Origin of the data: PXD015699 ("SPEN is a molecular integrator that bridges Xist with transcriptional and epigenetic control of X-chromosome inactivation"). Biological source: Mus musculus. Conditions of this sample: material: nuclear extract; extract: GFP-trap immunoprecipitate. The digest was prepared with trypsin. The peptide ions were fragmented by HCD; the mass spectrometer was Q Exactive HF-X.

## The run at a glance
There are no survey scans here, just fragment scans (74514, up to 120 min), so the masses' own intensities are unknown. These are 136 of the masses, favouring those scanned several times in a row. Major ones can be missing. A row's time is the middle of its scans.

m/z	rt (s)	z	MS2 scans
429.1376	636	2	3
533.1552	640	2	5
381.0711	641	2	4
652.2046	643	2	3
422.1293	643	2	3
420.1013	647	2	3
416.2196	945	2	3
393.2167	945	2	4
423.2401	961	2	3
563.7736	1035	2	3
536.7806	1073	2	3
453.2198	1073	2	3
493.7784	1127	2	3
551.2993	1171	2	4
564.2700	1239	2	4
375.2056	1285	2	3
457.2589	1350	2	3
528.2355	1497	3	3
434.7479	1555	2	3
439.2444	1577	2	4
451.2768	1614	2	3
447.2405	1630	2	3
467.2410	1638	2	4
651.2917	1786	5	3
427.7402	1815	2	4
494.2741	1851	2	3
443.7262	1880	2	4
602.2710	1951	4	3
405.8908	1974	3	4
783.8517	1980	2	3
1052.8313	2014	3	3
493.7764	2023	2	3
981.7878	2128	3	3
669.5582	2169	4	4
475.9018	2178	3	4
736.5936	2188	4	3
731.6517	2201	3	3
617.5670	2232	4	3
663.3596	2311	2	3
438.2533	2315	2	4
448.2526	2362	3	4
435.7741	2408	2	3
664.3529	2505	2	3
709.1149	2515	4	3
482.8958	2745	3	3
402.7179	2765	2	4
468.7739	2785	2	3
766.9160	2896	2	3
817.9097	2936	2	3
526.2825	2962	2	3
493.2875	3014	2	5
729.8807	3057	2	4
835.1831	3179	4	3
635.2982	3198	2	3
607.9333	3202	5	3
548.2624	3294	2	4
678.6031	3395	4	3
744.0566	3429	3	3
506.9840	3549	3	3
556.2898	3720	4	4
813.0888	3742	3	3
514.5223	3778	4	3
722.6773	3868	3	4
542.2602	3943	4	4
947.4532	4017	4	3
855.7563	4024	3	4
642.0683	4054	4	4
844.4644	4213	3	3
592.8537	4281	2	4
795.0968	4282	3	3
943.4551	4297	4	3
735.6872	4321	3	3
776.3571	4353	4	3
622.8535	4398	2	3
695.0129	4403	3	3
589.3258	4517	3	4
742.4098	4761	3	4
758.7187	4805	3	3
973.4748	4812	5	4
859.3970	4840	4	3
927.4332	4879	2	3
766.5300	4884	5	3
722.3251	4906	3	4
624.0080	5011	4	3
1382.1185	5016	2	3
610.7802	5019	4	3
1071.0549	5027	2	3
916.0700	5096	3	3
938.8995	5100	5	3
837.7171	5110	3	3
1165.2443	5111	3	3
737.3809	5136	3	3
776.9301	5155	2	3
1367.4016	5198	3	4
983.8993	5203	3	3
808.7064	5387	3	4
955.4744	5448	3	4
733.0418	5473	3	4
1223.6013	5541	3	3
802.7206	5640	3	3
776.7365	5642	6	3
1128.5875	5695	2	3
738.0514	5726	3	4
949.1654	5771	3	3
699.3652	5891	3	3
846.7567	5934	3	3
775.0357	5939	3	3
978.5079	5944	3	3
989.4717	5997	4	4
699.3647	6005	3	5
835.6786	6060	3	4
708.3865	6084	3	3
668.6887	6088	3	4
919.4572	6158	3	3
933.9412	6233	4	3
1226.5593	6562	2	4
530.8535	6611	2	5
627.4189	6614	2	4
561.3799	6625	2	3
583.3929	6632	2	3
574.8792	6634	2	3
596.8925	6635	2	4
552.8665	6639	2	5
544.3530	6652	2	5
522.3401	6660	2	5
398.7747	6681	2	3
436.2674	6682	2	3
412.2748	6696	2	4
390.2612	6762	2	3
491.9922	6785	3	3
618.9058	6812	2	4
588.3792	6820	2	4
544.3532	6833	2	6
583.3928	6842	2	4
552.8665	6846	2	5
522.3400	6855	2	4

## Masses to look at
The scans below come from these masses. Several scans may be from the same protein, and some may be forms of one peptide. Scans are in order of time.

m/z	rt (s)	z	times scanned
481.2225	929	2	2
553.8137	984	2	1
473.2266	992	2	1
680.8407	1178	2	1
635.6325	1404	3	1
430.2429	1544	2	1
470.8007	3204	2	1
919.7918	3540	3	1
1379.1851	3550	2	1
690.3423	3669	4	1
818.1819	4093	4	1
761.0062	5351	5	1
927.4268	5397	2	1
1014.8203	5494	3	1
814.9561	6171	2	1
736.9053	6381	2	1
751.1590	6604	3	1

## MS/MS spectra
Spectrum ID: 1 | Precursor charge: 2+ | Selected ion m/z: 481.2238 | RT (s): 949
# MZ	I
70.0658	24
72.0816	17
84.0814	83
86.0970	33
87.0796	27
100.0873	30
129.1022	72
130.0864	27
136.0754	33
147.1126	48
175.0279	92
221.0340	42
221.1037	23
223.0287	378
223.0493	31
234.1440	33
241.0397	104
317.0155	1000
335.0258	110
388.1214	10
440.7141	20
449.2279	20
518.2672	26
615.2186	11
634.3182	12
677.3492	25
Top candidate: M[Oxidation]HNSEISK, probable
From: Transcription factor SOX-2 (Sox2, P48432) (or a close relative)
Peak labels: y1+ = 147.1126, y2+ = 234.1440, y6+ = 677.3492, b5+ = 615.2186, y1-H2O+ = 129.1022, y1-NH3+ = 130.0864, b2-CH4SO+ = 221.1037, prec-CH4SO++ = 449.2279, imm. K-NH3 = 84.0814, imm. L/I = 86.0970

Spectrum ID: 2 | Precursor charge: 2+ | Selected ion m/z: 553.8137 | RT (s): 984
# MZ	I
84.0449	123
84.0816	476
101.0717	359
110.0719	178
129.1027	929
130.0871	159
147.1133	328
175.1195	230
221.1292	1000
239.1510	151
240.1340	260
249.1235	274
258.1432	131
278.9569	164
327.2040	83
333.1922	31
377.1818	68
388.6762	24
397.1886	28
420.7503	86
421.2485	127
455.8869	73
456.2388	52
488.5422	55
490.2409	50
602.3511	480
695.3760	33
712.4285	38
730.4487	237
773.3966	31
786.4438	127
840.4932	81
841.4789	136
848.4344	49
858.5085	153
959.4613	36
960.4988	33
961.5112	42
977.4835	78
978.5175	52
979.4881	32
Top candidate: TFQKPTKEK, confident
From: Kinesin-like protein KIF18B (Kif18b, Q6PFD6)
Peak labels: y1+ = 147.1133, y5+ = 602.3511, y6+ = 730.4487, y7+ = 858.5085, b2+ = 249.1235, b3+ = 377.1818, b8+ = 960.4988, y1-H2O+ = 129.1027, y1-NH3+ = 130.0871, y2-H2O+ = 258.1432, y6-H2O+ = 712.4285, y7-H2O+ = 840.4932, y7-NH3+ = 841.4789, y7-H2O++ = 420.7503, y7-NH3++ = 421.2485, a2+ = 221.1292, KPT internal = 327.2040, imm. E-H2O = 84.0449, imm. K-NH3 = 84.0816, imm. Q = 101.0717

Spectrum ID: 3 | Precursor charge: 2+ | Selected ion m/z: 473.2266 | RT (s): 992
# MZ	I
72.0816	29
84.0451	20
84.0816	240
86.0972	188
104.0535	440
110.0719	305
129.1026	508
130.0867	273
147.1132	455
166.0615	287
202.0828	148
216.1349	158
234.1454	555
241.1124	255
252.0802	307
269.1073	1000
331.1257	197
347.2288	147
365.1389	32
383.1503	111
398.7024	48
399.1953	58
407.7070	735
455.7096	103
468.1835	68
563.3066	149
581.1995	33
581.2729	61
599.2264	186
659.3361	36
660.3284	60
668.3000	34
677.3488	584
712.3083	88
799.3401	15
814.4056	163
Compared with scan 1, the neutral mass is about 15.99 Da lighter. The peaks in common include scan 1's y1+, y2+ and y6+. Shifted by that mass: scan 1's b5+ to 599.2264.
Top candidate: MHNSEISK, confident
From: Transcription factor SOX-2 (Sox2, P48432) (or a close relative)
Peak labels: y1+ = 147.1132, y2+ = 234.1454, y3+ = 347.2288, y5+ = 563.3066, y6+ = 677.3488, y7+ = 814.4056, y7++ = 407.7070, b2+ = 269.1073, b3+ = 383.1503, b5+ = 599.2264, b6+ = 712.3083, b7+ = 799.3401, y1-H2O+ = 129.1026, y1-NH3+ = 130.0867, y2-H2O+ = 216.1349, y6-H2O+ = 659.3361, y6-NH3+ = 660.3284, y7-H2O++ = 398.7024, y7-NH3++ = 399.1953, b3-H2O+ = 365.1389, a2+ = 241.1124, NS internal = 202.0828, NSE internal = 331.1257, HNSE internal = 468.1835, imm. E-H2O = 84.0451, imm. K-NH3 = 84.0816, imm. L/I = 86.0972, imm. M = 104.0535, imm. H = 110.0719

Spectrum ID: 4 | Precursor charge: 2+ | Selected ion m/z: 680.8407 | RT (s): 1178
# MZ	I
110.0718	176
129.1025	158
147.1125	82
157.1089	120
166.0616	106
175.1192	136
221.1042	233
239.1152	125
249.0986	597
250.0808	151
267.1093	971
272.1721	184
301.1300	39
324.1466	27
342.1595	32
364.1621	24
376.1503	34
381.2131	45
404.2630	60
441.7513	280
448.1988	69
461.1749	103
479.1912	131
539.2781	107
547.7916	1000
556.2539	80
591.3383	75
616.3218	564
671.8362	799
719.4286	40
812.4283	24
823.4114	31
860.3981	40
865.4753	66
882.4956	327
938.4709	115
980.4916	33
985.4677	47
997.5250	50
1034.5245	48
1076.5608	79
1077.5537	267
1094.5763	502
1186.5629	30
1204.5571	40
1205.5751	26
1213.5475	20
Top candidate: EHPDYKYRPR, confident
From: Transcription factor SOX-2 (Sox2, P48432) (or a close relative)
Peak labels: y1+ = 175.1192, y2+ = 272.1721, y4+ = 591.3383, y5+ = 719.4286, y6+ = 882.4956, y6++ = 441.7513, y7+ = 997.5250, y8+ = 1094.5763, y8++ = 547.7916, y9++ = 616.3218, b2+ = 267.1093, b3+ = 364.1621, b4+ = 479.1912, b9+ = 1186.5629, y1-H2O+ = 157.1089, y6-NH3+ = 865.4753, y7-NH3+ = 980.4916, y8-H2O+ = 1076.5608, y8-NH3+ = 1077.5537, y8-NH3++ = 539.2781, b2-H2O+ = 249.0986, b4-H2O+ = 461.1749, a2+ = 239.1152, prec-H2O++ = 671.8362, PDY internal = 376.1503, PDYKYR internal = 823.4114, imm. H = 110.0718

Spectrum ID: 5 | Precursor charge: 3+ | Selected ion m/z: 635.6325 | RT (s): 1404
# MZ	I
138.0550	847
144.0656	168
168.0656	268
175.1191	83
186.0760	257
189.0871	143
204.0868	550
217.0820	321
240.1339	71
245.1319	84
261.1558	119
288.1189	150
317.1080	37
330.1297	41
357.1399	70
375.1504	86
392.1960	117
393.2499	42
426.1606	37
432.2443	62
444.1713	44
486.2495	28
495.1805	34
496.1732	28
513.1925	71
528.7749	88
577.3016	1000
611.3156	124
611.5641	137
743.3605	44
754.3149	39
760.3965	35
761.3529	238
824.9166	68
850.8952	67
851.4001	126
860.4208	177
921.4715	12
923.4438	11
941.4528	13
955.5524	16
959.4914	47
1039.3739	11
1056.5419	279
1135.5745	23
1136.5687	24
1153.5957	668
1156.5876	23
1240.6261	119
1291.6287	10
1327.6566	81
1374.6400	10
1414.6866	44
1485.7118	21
Top candidate: SEASSSPPVVTSSSHSR + O-linked sugar of composition HexNAc1 (+203.079 Da) (site open), probable
From: Transcription factor SOX-2 (Sox2, P48432)
Peak labels: y1+ = 175.1191, y7+ = 761.3529, y8+ = 860.4208, y9+ = 959.4914, y10+ = 1056.5419, y10++ = 528.7749, y11+ = 1153.5957, y11++ = 577.3016, y12+ = 1240.6261, y13+ = 1327.6566, y14+ = 1414.6866, y15++ = 743.3605, b2+ = 217.0820, b3+ = 288.1189, b4+ = 375.1504, b10+ = 941.4528, y11-H2O+ = 1135.5745, y11-NH3+ = 1136.5687, b4-H2O+ = 357.1399, b5-H2O+ = 444.1713, b10-H2O+ = 923.4438, a2+ = 189.0871, ox HexNAc fragment = 138.0550, ox HexNAc fragment = 144.0656, ox HexNAc-2H2O = 168.0656, ox HexNAc-H2O = 186.0760, ox HexNAc = 204.0868, Y0++ = 851.4001, PPVV internal = 393.2499

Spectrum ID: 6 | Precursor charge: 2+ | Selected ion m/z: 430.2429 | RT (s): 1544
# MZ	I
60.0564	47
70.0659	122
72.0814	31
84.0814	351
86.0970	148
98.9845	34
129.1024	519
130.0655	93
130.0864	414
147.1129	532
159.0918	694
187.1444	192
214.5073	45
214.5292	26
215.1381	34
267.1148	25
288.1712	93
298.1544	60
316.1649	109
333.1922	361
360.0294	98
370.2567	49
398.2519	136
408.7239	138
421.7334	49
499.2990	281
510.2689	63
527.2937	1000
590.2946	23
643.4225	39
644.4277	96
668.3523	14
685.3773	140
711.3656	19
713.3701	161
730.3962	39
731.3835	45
Top candidate: RLGAEWK, probable
From: Transcription factor SOX-2 (Sox2, P48432) (or a close relative)
Peak labels: y1+ = 147.1129, y2+ = 333.1922, y5+ = 590.2946, b4+ = 398.2519, b5+ = 527.2937, b6+ = 713.3701, y1-H2O+ = 129.1024, y1-NH3+ = 130.0864, y2-NH3+ = 316.1649, b5-NH3+ = 510.2689, a4+ = 370.2567, a5+ = 499.2990, a6+ = 685.3773, prec-NH3++ = 421.7334, imm. K-NH3 = 84.0814, imm. L/I = 86.0970, imm. W = 159.0918

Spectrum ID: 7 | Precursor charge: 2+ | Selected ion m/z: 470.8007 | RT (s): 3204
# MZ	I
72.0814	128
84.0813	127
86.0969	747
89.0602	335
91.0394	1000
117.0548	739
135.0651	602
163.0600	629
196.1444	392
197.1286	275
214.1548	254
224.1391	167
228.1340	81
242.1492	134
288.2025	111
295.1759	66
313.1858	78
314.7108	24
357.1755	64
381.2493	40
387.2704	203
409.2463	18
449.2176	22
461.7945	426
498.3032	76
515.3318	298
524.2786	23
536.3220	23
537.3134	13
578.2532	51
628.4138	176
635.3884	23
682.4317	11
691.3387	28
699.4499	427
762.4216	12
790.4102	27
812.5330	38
Top candidate: QLALQVLR, confident
From: Kinesin-like protein KIF18B (Kif18b, Q6PFD6)
Peak labels: y2+ = 288.2025, y3+ = 387.2704, y4+ = 515.3318, y5+ = 628.4138, y5++ = 314.7108, y6+ = 699.4499, y7+ = 812.5330, b2+ = 242.1492, b3+ = 313.1858, y4-NH3+ = 498.3032, b2-H2O+ = 224.1391, b3-H2O+ = 295.1759, b4-NH3+ = 409.2463, b5-H2O+ = 536.3220, b6-H2O+ = 635.3884, a2+ = 214.1548, prec-H2O++ = 461.7945, QV internal = 228.1340, imm. V = 72.0814, imm. L/I = 86.0969

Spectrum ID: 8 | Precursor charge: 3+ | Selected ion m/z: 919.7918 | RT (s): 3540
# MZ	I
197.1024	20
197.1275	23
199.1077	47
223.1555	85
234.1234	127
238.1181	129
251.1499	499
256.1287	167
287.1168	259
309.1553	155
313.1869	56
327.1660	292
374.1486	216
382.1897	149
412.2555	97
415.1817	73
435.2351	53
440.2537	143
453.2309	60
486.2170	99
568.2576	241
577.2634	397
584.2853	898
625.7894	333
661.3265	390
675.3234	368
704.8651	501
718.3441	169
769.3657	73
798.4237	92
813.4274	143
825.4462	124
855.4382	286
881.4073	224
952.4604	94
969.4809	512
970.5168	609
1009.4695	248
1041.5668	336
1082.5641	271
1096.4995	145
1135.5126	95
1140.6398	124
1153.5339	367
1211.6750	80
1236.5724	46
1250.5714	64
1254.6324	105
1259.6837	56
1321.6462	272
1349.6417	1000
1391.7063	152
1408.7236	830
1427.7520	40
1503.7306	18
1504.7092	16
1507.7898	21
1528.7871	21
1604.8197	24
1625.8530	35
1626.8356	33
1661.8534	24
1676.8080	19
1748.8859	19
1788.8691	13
Top candidate: LHMAQHYQSGPVPGTAINGTLPLSHM, confident
From: a variant or close relative of Transcription factor SOX-2 (Sox2, P48432)
Peak labels: y2+ = 287.1168, y3+ = 374.1486, y5+ = 584.2853, y7+ = 798.4237, y8+ = 855.4382, y9+ = 969.4809, y10+ = 1082.5641, y14+ = 1408.7236, y14++ = 704.8651, y15+ = 1507.7898, y17+ = 1661.8534, y18+ = 1748.8859, b2+ = 251.1499, b3+ = 382.1897, b4+ = 453.2309, b6+ = 718.3441, b7+ = 881.4073, b8+ = 1009.4695, b9+ = 1096.4995, b10++ = 577.2634, b11+ = 1250.5714, b11++ = 625.7894, b12+ = 1349.6417, b12++ = 675.3234, b17+ = 1788.8691, y9-NH3+ = 952.4604, y14-NH3+ = 1391.7063, b10-H2O+ = 1135.5126, b10-H2O++ = 568.2576, a2+ = 223.1555, a12+ = 1321.6462, PV internal = 197.1275, PGT-H2O internal = 238.1181, PGT internal = 256.1287, PGTA internal = 327.1660, PLSH internal = 435.2351

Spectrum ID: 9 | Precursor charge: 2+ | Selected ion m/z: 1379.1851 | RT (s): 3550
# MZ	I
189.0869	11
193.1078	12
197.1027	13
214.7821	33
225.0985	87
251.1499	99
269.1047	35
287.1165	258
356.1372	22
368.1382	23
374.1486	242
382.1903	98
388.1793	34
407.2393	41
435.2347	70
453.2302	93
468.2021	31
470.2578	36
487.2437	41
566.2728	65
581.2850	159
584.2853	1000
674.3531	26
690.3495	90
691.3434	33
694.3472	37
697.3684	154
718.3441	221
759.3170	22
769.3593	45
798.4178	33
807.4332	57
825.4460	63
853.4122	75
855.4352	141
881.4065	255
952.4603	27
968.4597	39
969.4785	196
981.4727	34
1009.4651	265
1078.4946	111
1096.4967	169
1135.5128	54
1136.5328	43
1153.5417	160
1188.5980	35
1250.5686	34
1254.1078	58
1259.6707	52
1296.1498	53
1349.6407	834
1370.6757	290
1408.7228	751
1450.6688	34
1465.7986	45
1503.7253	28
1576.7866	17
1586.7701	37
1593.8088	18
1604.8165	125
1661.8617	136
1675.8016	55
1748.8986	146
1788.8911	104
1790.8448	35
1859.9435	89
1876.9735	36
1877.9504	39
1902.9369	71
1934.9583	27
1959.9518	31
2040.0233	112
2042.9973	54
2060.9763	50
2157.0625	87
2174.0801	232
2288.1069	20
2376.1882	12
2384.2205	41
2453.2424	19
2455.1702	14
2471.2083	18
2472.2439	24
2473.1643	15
The same neutral mass as scan 8, in a different charge state and at about the same time. Recurring here: scan 8's y3+, y5+, y7+, y8+, y9+, y14+, y17+ and y18+.
Top candidate: LHMAQHYQSGPVPGTAINGTLPLSHM, confident
From: a variant or close relative of Transcription factor SOX-2 (Sox2, P48432)
Peak labels: y2+ = 287.1165, y3+ = 374.1486, y5+ = 584.2853, y6+ = 697.3684, y7+ = 798.4178, y8+ = 855.4352, y9+ = 969.4785, y14+ = 1408.7228, y17+ = 1661.8617, y18+ = 1748.8986, y19+ = 1876.9735, y20+ = 2040.0233, y23+ = 2376.1882, y23++ = 1188.5980, y24++ = 1254.1078, b2+ = 251.1499, b3+ = 382.1903, b4+ = 453.2302, b5+ = 581.2850, b6+ = 718.3441, b7+ = 881.4065, b8+ = 1009.4651, b9+ = 1096.4967, b11+ = 1250.5686, b12+ = 1349.6407, b14+ = 1503.7253, b16+ = 1675.8016, b17+ = 1788.8911, b18+ = 1902.9369, b19+ = 1959.9518, b20+ = 2060.9763, b21+ = 2174.0801, b23+ = 2384.2205, y2-H2O+ = 269.1047, y3-H2O+ = 356.1372, y5-H2O+ = 566.2728, y9-NH3+ = 952.4603, y19-NH3+ = 1859.9435, y22-NH3+ = 2288.1069, b9-H2O+ = 1078.4946, b10-H2O+ = 1135.5128, b15-H2O+ = 1586.7701, b20-H2O+ = 2042.9973, b21-NH3+ = 2157.0625, b24-H2O+ = 2453.2424, b25-NH3++ = 1296.1498, a6+ = 690.3495, a7+ = 853.4122, a8+ = 981.4727, prec-NH3++ = 1370.6757, SH-CO internal = 197.1027, SH internal = 225.0985, PLSH internal = 435.2347, HMAQ internal = 468.2021

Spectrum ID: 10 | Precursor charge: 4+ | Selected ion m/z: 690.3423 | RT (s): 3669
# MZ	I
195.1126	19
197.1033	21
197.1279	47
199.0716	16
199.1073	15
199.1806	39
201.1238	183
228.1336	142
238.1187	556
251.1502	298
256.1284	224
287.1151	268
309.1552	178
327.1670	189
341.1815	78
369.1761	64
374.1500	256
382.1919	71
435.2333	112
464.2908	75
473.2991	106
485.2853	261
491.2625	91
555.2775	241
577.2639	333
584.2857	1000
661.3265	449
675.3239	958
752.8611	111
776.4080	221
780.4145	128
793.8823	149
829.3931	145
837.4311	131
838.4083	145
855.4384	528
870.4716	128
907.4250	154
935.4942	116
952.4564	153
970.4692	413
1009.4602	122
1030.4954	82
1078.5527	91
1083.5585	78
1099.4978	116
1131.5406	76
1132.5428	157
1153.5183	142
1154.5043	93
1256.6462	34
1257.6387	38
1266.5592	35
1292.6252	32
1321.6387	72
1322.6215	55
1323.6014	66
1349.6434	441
Against scan 9, the neutral mass is about 0.98 Da heavier. The peaks in common include scan 9's b2+, b3+, b8+, b12+, y2+, y3+, y5+ and y8+. Moved by the same mass: that scan's y9+ to 970.4692.
Top candidate: LHMAQHYQSGPVPGTAIN[Deamidated]GTLPLSHM, probable
From: a variant or close relative of Transcription factor SOX-2 (Sox2, P48432)
Peak labels: y2+ = 287.1151, y3+ = 374.1500, y5+ = 584.2857, y8+ = 855.4384, y9+ = 970.4692, y10+ = 1083.5585, b2+ = 251.1502, b3+ = 382.1919, b8+ = 1009.4602, b10+ = 1153.5183, b10++ = 577.2639, b12+ = 1349.6434, b12++ = 675.3239, b16++ = 838.4083, b18++ = 952.4564, y7-H2O+ = 780.4145, y8-H2O+ = 837.4311, b15-H2O++ = 793.8823, b16-H2O++ = 829.3931, a12+ = 1321.6387, PV internal = 197.1279, LS internal = 201.1238, PGT-H2O internal = 238.1187, PGT internal = 256.1284, PGTA internal = 327.1670, SGPV internal = 341.1815, PLSH internal = 435.2333, PGTAIN[Deamidated] internal = 555.2775

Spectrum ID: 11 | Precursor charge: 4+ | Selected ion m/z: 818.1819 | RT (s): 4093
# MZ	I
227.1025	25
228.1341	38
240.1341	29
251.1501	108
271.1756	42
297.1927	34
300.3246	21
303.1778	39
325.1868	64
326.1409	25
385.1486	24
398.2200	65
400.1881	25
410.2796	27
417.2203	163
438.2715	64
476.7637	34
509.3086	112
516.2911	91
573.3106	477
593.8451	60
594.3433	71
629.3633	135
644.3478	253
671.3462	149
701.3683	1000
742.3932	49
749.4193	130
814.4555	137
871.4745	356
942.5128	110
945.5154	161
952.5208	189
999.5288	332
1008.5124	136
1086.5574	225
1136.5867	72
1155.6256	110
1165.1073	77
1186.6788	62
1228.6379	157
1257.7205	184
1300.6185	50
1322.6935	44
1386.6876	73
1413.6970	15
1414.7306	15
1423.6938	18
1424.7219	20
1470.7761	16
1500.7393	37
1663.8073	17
Top candidate: KDKYTLPGGLLAPGGNSMASGVGVGAGLGAGVNQR, probable
From: a variant or close relative of Transcription factor SOX-2 (Sox2, P48432)
Peak labels: y2+ = 303.1778, y3+ = 417.2203, y4+ = 516.2911, y5+ = 573.3106, y6+ = 644.3478, y7+ = 701.3683, y8+ = 814.4555, y9+ = 871.4745, y10+ = 942.5128, y11+ = 999.5288, y13+ = 1155.6256, b6+ = 749.4193, b11+ = 1186.6788, b11++ = 593.8451, b12+ = 1257.7205, b12++ = 629.3633, b21++ = 1008.5124, b23++ = 1086.5574, b27++ = 1228.6379, b2-NH3+ = 227.1025, GGL internal = 228.1341, LPGG internal = 325.1868, PGGLL internal = 438.2715, PGGLLA internal = 509.3086, b11++ isotope = 594.3433
Probably co-isolated: ADGPRPSLDYVELSPLAPSSPQR (3+), giving y6+ = 671.3462, y9+ = 952.5208, b12+ = 1300.6185, b13+ = 1413.6970, b14+ = 1500.7393

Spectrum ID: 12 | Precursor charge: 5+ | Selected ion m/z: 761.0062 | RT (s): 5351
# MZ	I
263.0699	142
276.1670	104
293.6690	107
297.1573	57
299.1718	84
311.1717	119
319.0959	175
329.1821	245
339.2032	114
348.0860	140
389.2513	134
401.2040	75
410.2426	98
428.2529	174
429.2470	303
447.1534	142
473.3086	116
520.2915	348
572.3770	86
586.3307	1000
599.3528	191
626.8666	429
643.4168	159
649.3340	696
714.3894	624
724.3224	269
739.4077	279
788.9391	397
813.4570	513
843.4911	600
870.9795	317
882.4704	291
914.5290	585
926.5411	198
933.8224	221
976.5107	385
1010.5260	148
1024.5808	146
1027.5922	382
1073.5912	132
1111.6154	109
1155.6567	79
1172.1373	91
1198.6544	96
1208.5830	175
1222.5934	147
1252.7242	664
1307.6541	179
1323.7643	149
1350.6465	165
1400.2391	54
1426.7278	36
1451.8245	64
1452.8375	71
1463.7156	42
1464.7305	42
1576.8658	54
Top candidate: GPLTIREDPDKGVVVPGLSFHQPASAEQLLEMLTR, possible
From: Kinesin-like protein KIF18B (Kif18b, Q6PFD6), if the peptide is right
Peak labels: y2+ = 276.1670, y3+ = 389.2513, y4+ = 520.2915, y5+ = 649.3340, b8+ = 882.4704, b14++ = 739.4077, b15+ = 1576.8658, b15++ = 788.9391, b22++ = 1172.1373, y7-H2O++ = 429.2470, QPA internal = 297.1573
Probably co-isolated: NTLVTEAVQAPQLAAEAVNVIK (3+), giving b3+ = 329.1821, b4+ = 428.2529, y4+ = 473.3086, y5+ = 572.3770, y6+ = 643.4168, y8+ = 843.4911, y9+ = 914.5290, y12+ = 1252.7242, y13+ = 1323.7643, y14+ = 1451.8245

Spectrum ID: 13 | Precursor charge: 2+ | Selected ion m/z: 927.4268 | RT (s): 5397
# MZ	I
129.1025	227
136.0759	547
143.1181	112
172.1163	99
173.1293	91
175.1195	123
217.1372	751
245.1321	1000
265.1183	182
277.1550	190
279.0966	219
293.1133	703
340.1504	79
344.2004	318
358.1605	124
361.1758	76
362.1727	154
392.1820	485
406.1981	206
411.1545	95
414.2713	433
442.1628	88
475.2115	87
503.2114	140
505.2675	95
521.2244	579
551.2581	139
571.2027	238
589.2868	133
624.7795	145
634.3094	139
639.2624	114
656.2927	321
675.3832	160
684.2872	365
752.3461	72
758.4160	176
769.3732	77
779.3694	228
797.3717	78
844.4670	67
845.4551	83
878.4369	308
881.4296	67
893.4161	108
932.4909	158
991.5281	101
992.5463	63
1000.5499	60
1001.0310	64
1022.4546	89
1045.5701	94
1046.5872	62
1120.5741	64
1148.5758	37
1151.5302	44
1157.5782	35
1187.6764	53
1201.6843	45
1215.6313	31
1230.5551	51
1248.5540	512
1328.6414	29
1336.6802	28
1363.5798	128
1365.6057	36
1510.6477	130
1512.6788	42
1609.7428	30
Top candidate: MLVFDPEECDGGFPGLK, confident
From: Kinesin-like protein KIF18B (Kif18b, Q6PFD6)
Peak labels: y4+ = 414.2713, y7+ = 675.3832, y9+ = 893.4161, y10+ = 1022.4546, y12+ = 1248.5540, y12++ = 624.7795, y13+ = 1363.5798, y14+ = 1510.6477, b2+ = 245.1321, b3+ = 344.2004, y1-H2O+ = 129.1025, y10-NH3++ = 503.2114, y12-H2O+ = 1230.5551, a2+ = 217.1372, VFD internal = 362.1727

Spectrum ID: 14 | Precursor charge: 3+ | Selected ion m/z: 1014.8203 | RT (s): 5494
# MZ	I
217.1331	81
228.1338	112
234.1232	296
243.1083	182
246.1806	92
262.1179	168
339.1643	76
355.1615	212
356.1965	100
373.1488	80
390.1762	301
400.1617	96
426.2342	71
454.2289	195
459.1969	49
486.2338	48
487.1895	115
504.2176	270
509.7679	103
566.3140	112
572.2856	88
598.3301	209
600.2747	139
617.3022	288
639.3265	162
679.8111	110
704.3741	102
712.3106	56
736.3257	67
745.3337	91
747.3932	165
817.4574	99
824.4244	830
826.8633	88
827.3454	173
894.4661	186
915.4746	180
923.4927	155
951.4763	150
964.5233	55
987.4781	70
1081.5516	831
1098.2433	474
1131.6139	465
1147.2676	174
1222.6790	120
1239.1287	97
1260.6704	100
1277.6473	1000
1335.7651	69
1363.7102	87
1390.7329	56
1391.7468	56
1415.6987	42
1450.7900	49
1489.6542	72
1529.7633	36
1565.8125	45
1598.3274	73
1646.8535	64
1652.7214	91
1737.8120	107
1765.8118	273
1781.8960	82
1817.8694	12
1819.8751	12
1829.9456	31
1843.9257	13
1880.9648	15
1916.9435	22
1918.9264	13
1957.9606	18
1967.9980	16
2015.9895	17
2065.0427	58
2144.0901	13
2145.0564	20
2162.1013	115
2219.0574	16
Top candidate: APCQAGDLRDMISMYLPGAEVPEPAAPSR, probable
From: Transcription factor SOX-2 (Sox2, P48432)
Peak labels: y6+ = 598.3301, y8+ = 824.4244, y9+ = 923.4927, y13+ = 1277.6473, y13++ = 639.3265, y14+ = 1390.7329, y19+ = 2015.9895, b4+ = 400.1617, b13++ = 679.8111, b14+ = 1489.6542, b14++ = 745.3337, b15+ = 1652.7214, b15++ = 826.8633, b16+ = 1765.8118, b14-H2O++ = 736.3257, a16+ = 1737.8120, PGAE internal = 355.1615, PGAEV internal = 454.2289, y14+ isotope = 1391.7468
Probably co-isolated: NFQNIFPPSATLHLSNIPPSVSEDDLKSLFSSNGGVVK (4+), giving y2+ = 246.1806, b2+ = 262.1179, b3+ = 390.1762, b4+ = 504.2176, b5+ = 617.3022, y8+ = 747.3932, y9+ = 894.4661, y12+ = 1222.6790, y13+ = 1335.7651, y14+ = 1450.7900, y15+ = 1565.8125, b16+ = 1781.8960, y18+ = 1880.9648, y19+ = 1967.9980, y20+ = 2065.0427, y21+ = 2162.1013

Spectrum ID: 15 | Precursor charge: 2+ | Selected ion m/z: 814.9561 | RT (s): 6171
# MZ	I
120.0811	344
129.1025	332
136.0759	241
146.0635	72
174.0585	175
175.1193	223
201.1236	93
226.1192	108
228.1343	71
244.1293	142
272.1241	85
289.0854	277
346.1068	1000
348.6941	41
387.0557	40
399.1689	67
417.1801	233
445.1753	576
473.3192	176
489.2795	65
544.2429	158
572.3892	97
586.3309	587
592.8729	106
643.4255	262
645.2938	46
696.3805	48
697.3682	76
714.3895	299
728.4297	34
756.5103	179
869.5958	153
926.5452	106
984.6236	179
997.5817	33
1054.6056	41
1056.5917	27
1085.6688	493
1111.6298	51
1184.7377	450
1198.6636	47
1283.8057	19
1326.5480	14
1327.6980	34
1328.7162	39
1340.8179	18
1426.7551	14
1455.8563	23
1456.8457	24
Top candidate: [Acetyl]-MDGVVTDLIAVGLKR, confident
From: Polypyrimidine tract-binding protein 3 (Ptbp3, G3UXA6)
Peak labels: y1+ = 175.1193, y4+ = 473.3192, y5+ = 572.3892, y6+ = 643.4255, y7+ = 756.5103, y8+ = 869.5958, y9+ = 984.6236, y10+ = 1085.6688, y11+ = 1184.7377, y11++ = 592.8729, y12+ = 1283.8057, y13+ = 1340.8179, y14+ = 1455.8563, y14++ = 728.4297, b1+ = 174.0585, b2+ = 289.0854, b3+ = 346.1068, b4+ = 445.1753, b5+ = 544.2429, b6+ = 645.2938, a1+ = 146.0635, a4+ = 417.1801, VT internal = 201.1236, AVG internal = 228.1343, DGV internal = 272.1241

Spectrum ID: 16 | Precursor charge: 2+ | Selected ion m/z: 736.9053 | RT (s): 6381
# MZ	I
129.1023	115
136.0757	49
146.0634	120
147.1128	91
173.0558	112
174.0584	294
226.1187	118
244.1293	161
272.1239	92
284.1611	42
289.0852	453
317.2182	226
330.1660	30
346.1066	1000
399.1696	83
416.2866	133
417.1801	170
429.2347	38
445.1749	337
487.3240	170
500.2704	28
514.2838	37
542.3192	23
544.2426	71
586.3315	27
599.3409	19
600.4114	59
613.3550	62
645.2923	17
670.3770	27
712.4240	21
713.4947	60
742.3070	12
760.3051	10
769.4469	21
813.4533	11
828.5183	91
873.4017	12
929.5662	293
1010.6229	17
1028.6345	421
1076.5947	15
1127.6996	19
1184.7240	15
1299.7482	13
Against scan 15, this peptide measures about 156.10 Da lighter. Shared peaks include scan 15's b1+, b2+, b3+, b4+, b5+ and b6+. Moved by the same mass: scan 15's y4+ to 317.2182 (y3+ here), y5+ to 416.2866 (y4+ here), y6+ to 487.3240 (y5+ here), y7+ to 600.4114 (y6+ here), y8+ to 713.4947 (y7+ here).
Top candidate: [Acetyl]-MDGVVTDLIAVGLK, confident
From: Polypyrimidine tract-binding protein 3 (Ptbp3, G3UXA6)
Peak labels: y1+ = 147.1128, y3+ = 317.2182, y4+ = 416.2866, y5+ = 487.3240, y6+ = 600.4114, y7+ = 713.4947, y8+ = 828.5183, y9+ = 929.5662, y10+ = 1028.6345, y11+ = 1127.6996, y12+ = 1184.7240, y13+ = 1299.7482, b1+ = 174.0584, b2+ = 289.0852, b3+ = 346.1066, b4+ = 445.1749, b5+ = 544.2426, b6+ = 645.2923, b8+ = 873.4017, y1-H2O+ = 129.1023, y10-H2O+ = 1010.6229, b7-H2O+ = 742.3070, a1+ = 146.0634, a4+ = 417.1801, DG internal = 173.0558, DGV internal = 272.1239, TDL internal = 330.1660, VTDL internal = 429.2347

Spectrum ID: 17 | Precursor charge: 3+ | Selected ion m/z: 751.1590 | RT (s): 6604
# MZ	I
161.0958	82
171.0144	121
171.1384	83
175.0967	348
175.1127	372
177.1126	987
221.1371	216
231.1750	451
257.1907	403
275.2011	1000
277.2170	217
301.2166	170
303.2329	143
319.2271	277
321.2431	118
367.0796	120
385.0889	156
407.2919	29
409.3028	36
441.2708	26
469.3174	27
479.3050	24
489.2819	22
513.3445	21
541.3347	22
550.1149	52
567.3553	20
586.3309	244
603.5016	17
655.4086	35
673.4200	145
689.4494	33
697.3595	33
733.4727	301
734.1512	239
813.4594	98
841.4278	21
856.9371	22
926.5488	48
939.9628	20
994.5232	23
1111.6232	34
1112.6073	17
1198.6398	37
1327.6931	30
Top candidate: not identified

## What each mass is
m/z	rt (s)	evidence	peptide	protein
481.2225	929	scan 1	M[Oxidation]HNSEISK	Sox2 (or a close relative)
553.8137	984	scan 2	TFQKPTKEK	Kif18b
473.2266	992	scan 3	MHNSEISK	Sox2 (or a close relative)
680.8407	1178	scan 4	EHPDYKYRPR	Sox2 (or a close relative)
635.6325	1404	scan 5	SEASSSPPVVTSSSHSR plus O-linked sugar of composition HexNAc1 (+203.079 Da), site not determined	Sox2
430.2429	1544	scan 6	RLGAEWK	Sox2 (or a close relative)
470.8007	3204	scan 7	QLALQVLR	Kif18b
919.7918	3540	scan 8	LHMAQHYQSGPVPGTAINGTLPLSHM	a variant or close relative of Sox2
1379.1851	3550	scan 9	LHMAQHYQSGPVPGTAINGTLPLSHM	a variant or close relative of Sox2
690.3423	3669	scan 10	LHMAQHYQSGPVPGTAIN[Deamidated]GTLPLSHM	a variant or close relative of Sox2
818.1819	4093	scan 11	KDKYTLPGGLLAPGGNSMASGVGVGAGLGAGVNQR	a variant or close relative of Sox2
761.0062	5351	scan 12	GPLTIREDPDKGVVVPGLSFHQPASAEQLLEMLTR (uncertain)	Kif18b, if the peptide is right
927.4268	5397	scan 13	MLVFDPEECDGGFPGLK	Kif18b
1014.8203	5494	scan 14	APCQAGDLRDMISMYLPGAEVPEPAAPSR	Sox2
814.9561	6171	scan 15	[Acetyl]-MDGVVTDLIAVGLKR	Ptbp3
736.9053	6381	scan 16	[Acetyl]-MDGVVTDLIAVGLK	Ptbp3
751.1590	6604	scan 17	unlabelled	-

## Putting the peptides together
- Scans 1, 3, 4, 5, 6, 8, 9, 10, 11 and 14: 7 peptides of Transcription factor SOX-2 (Sox2, P48432) or of its close relatives.
- Scans 2, 7 and 13: 3 peptides of Kinesin-like protein KIF18B (Kif18b, Q6PFD6). These scans cover residues 39-55, 510-517 and 615-623 of its 834 residues. Scan 12 may belong here too.
- Scans 15 and 16: 2 peptides of Polypyrimidine tract-binding protein 3 (Ptbp3, G3UXA6). These scans cover residues 1-15 of its 554 residues.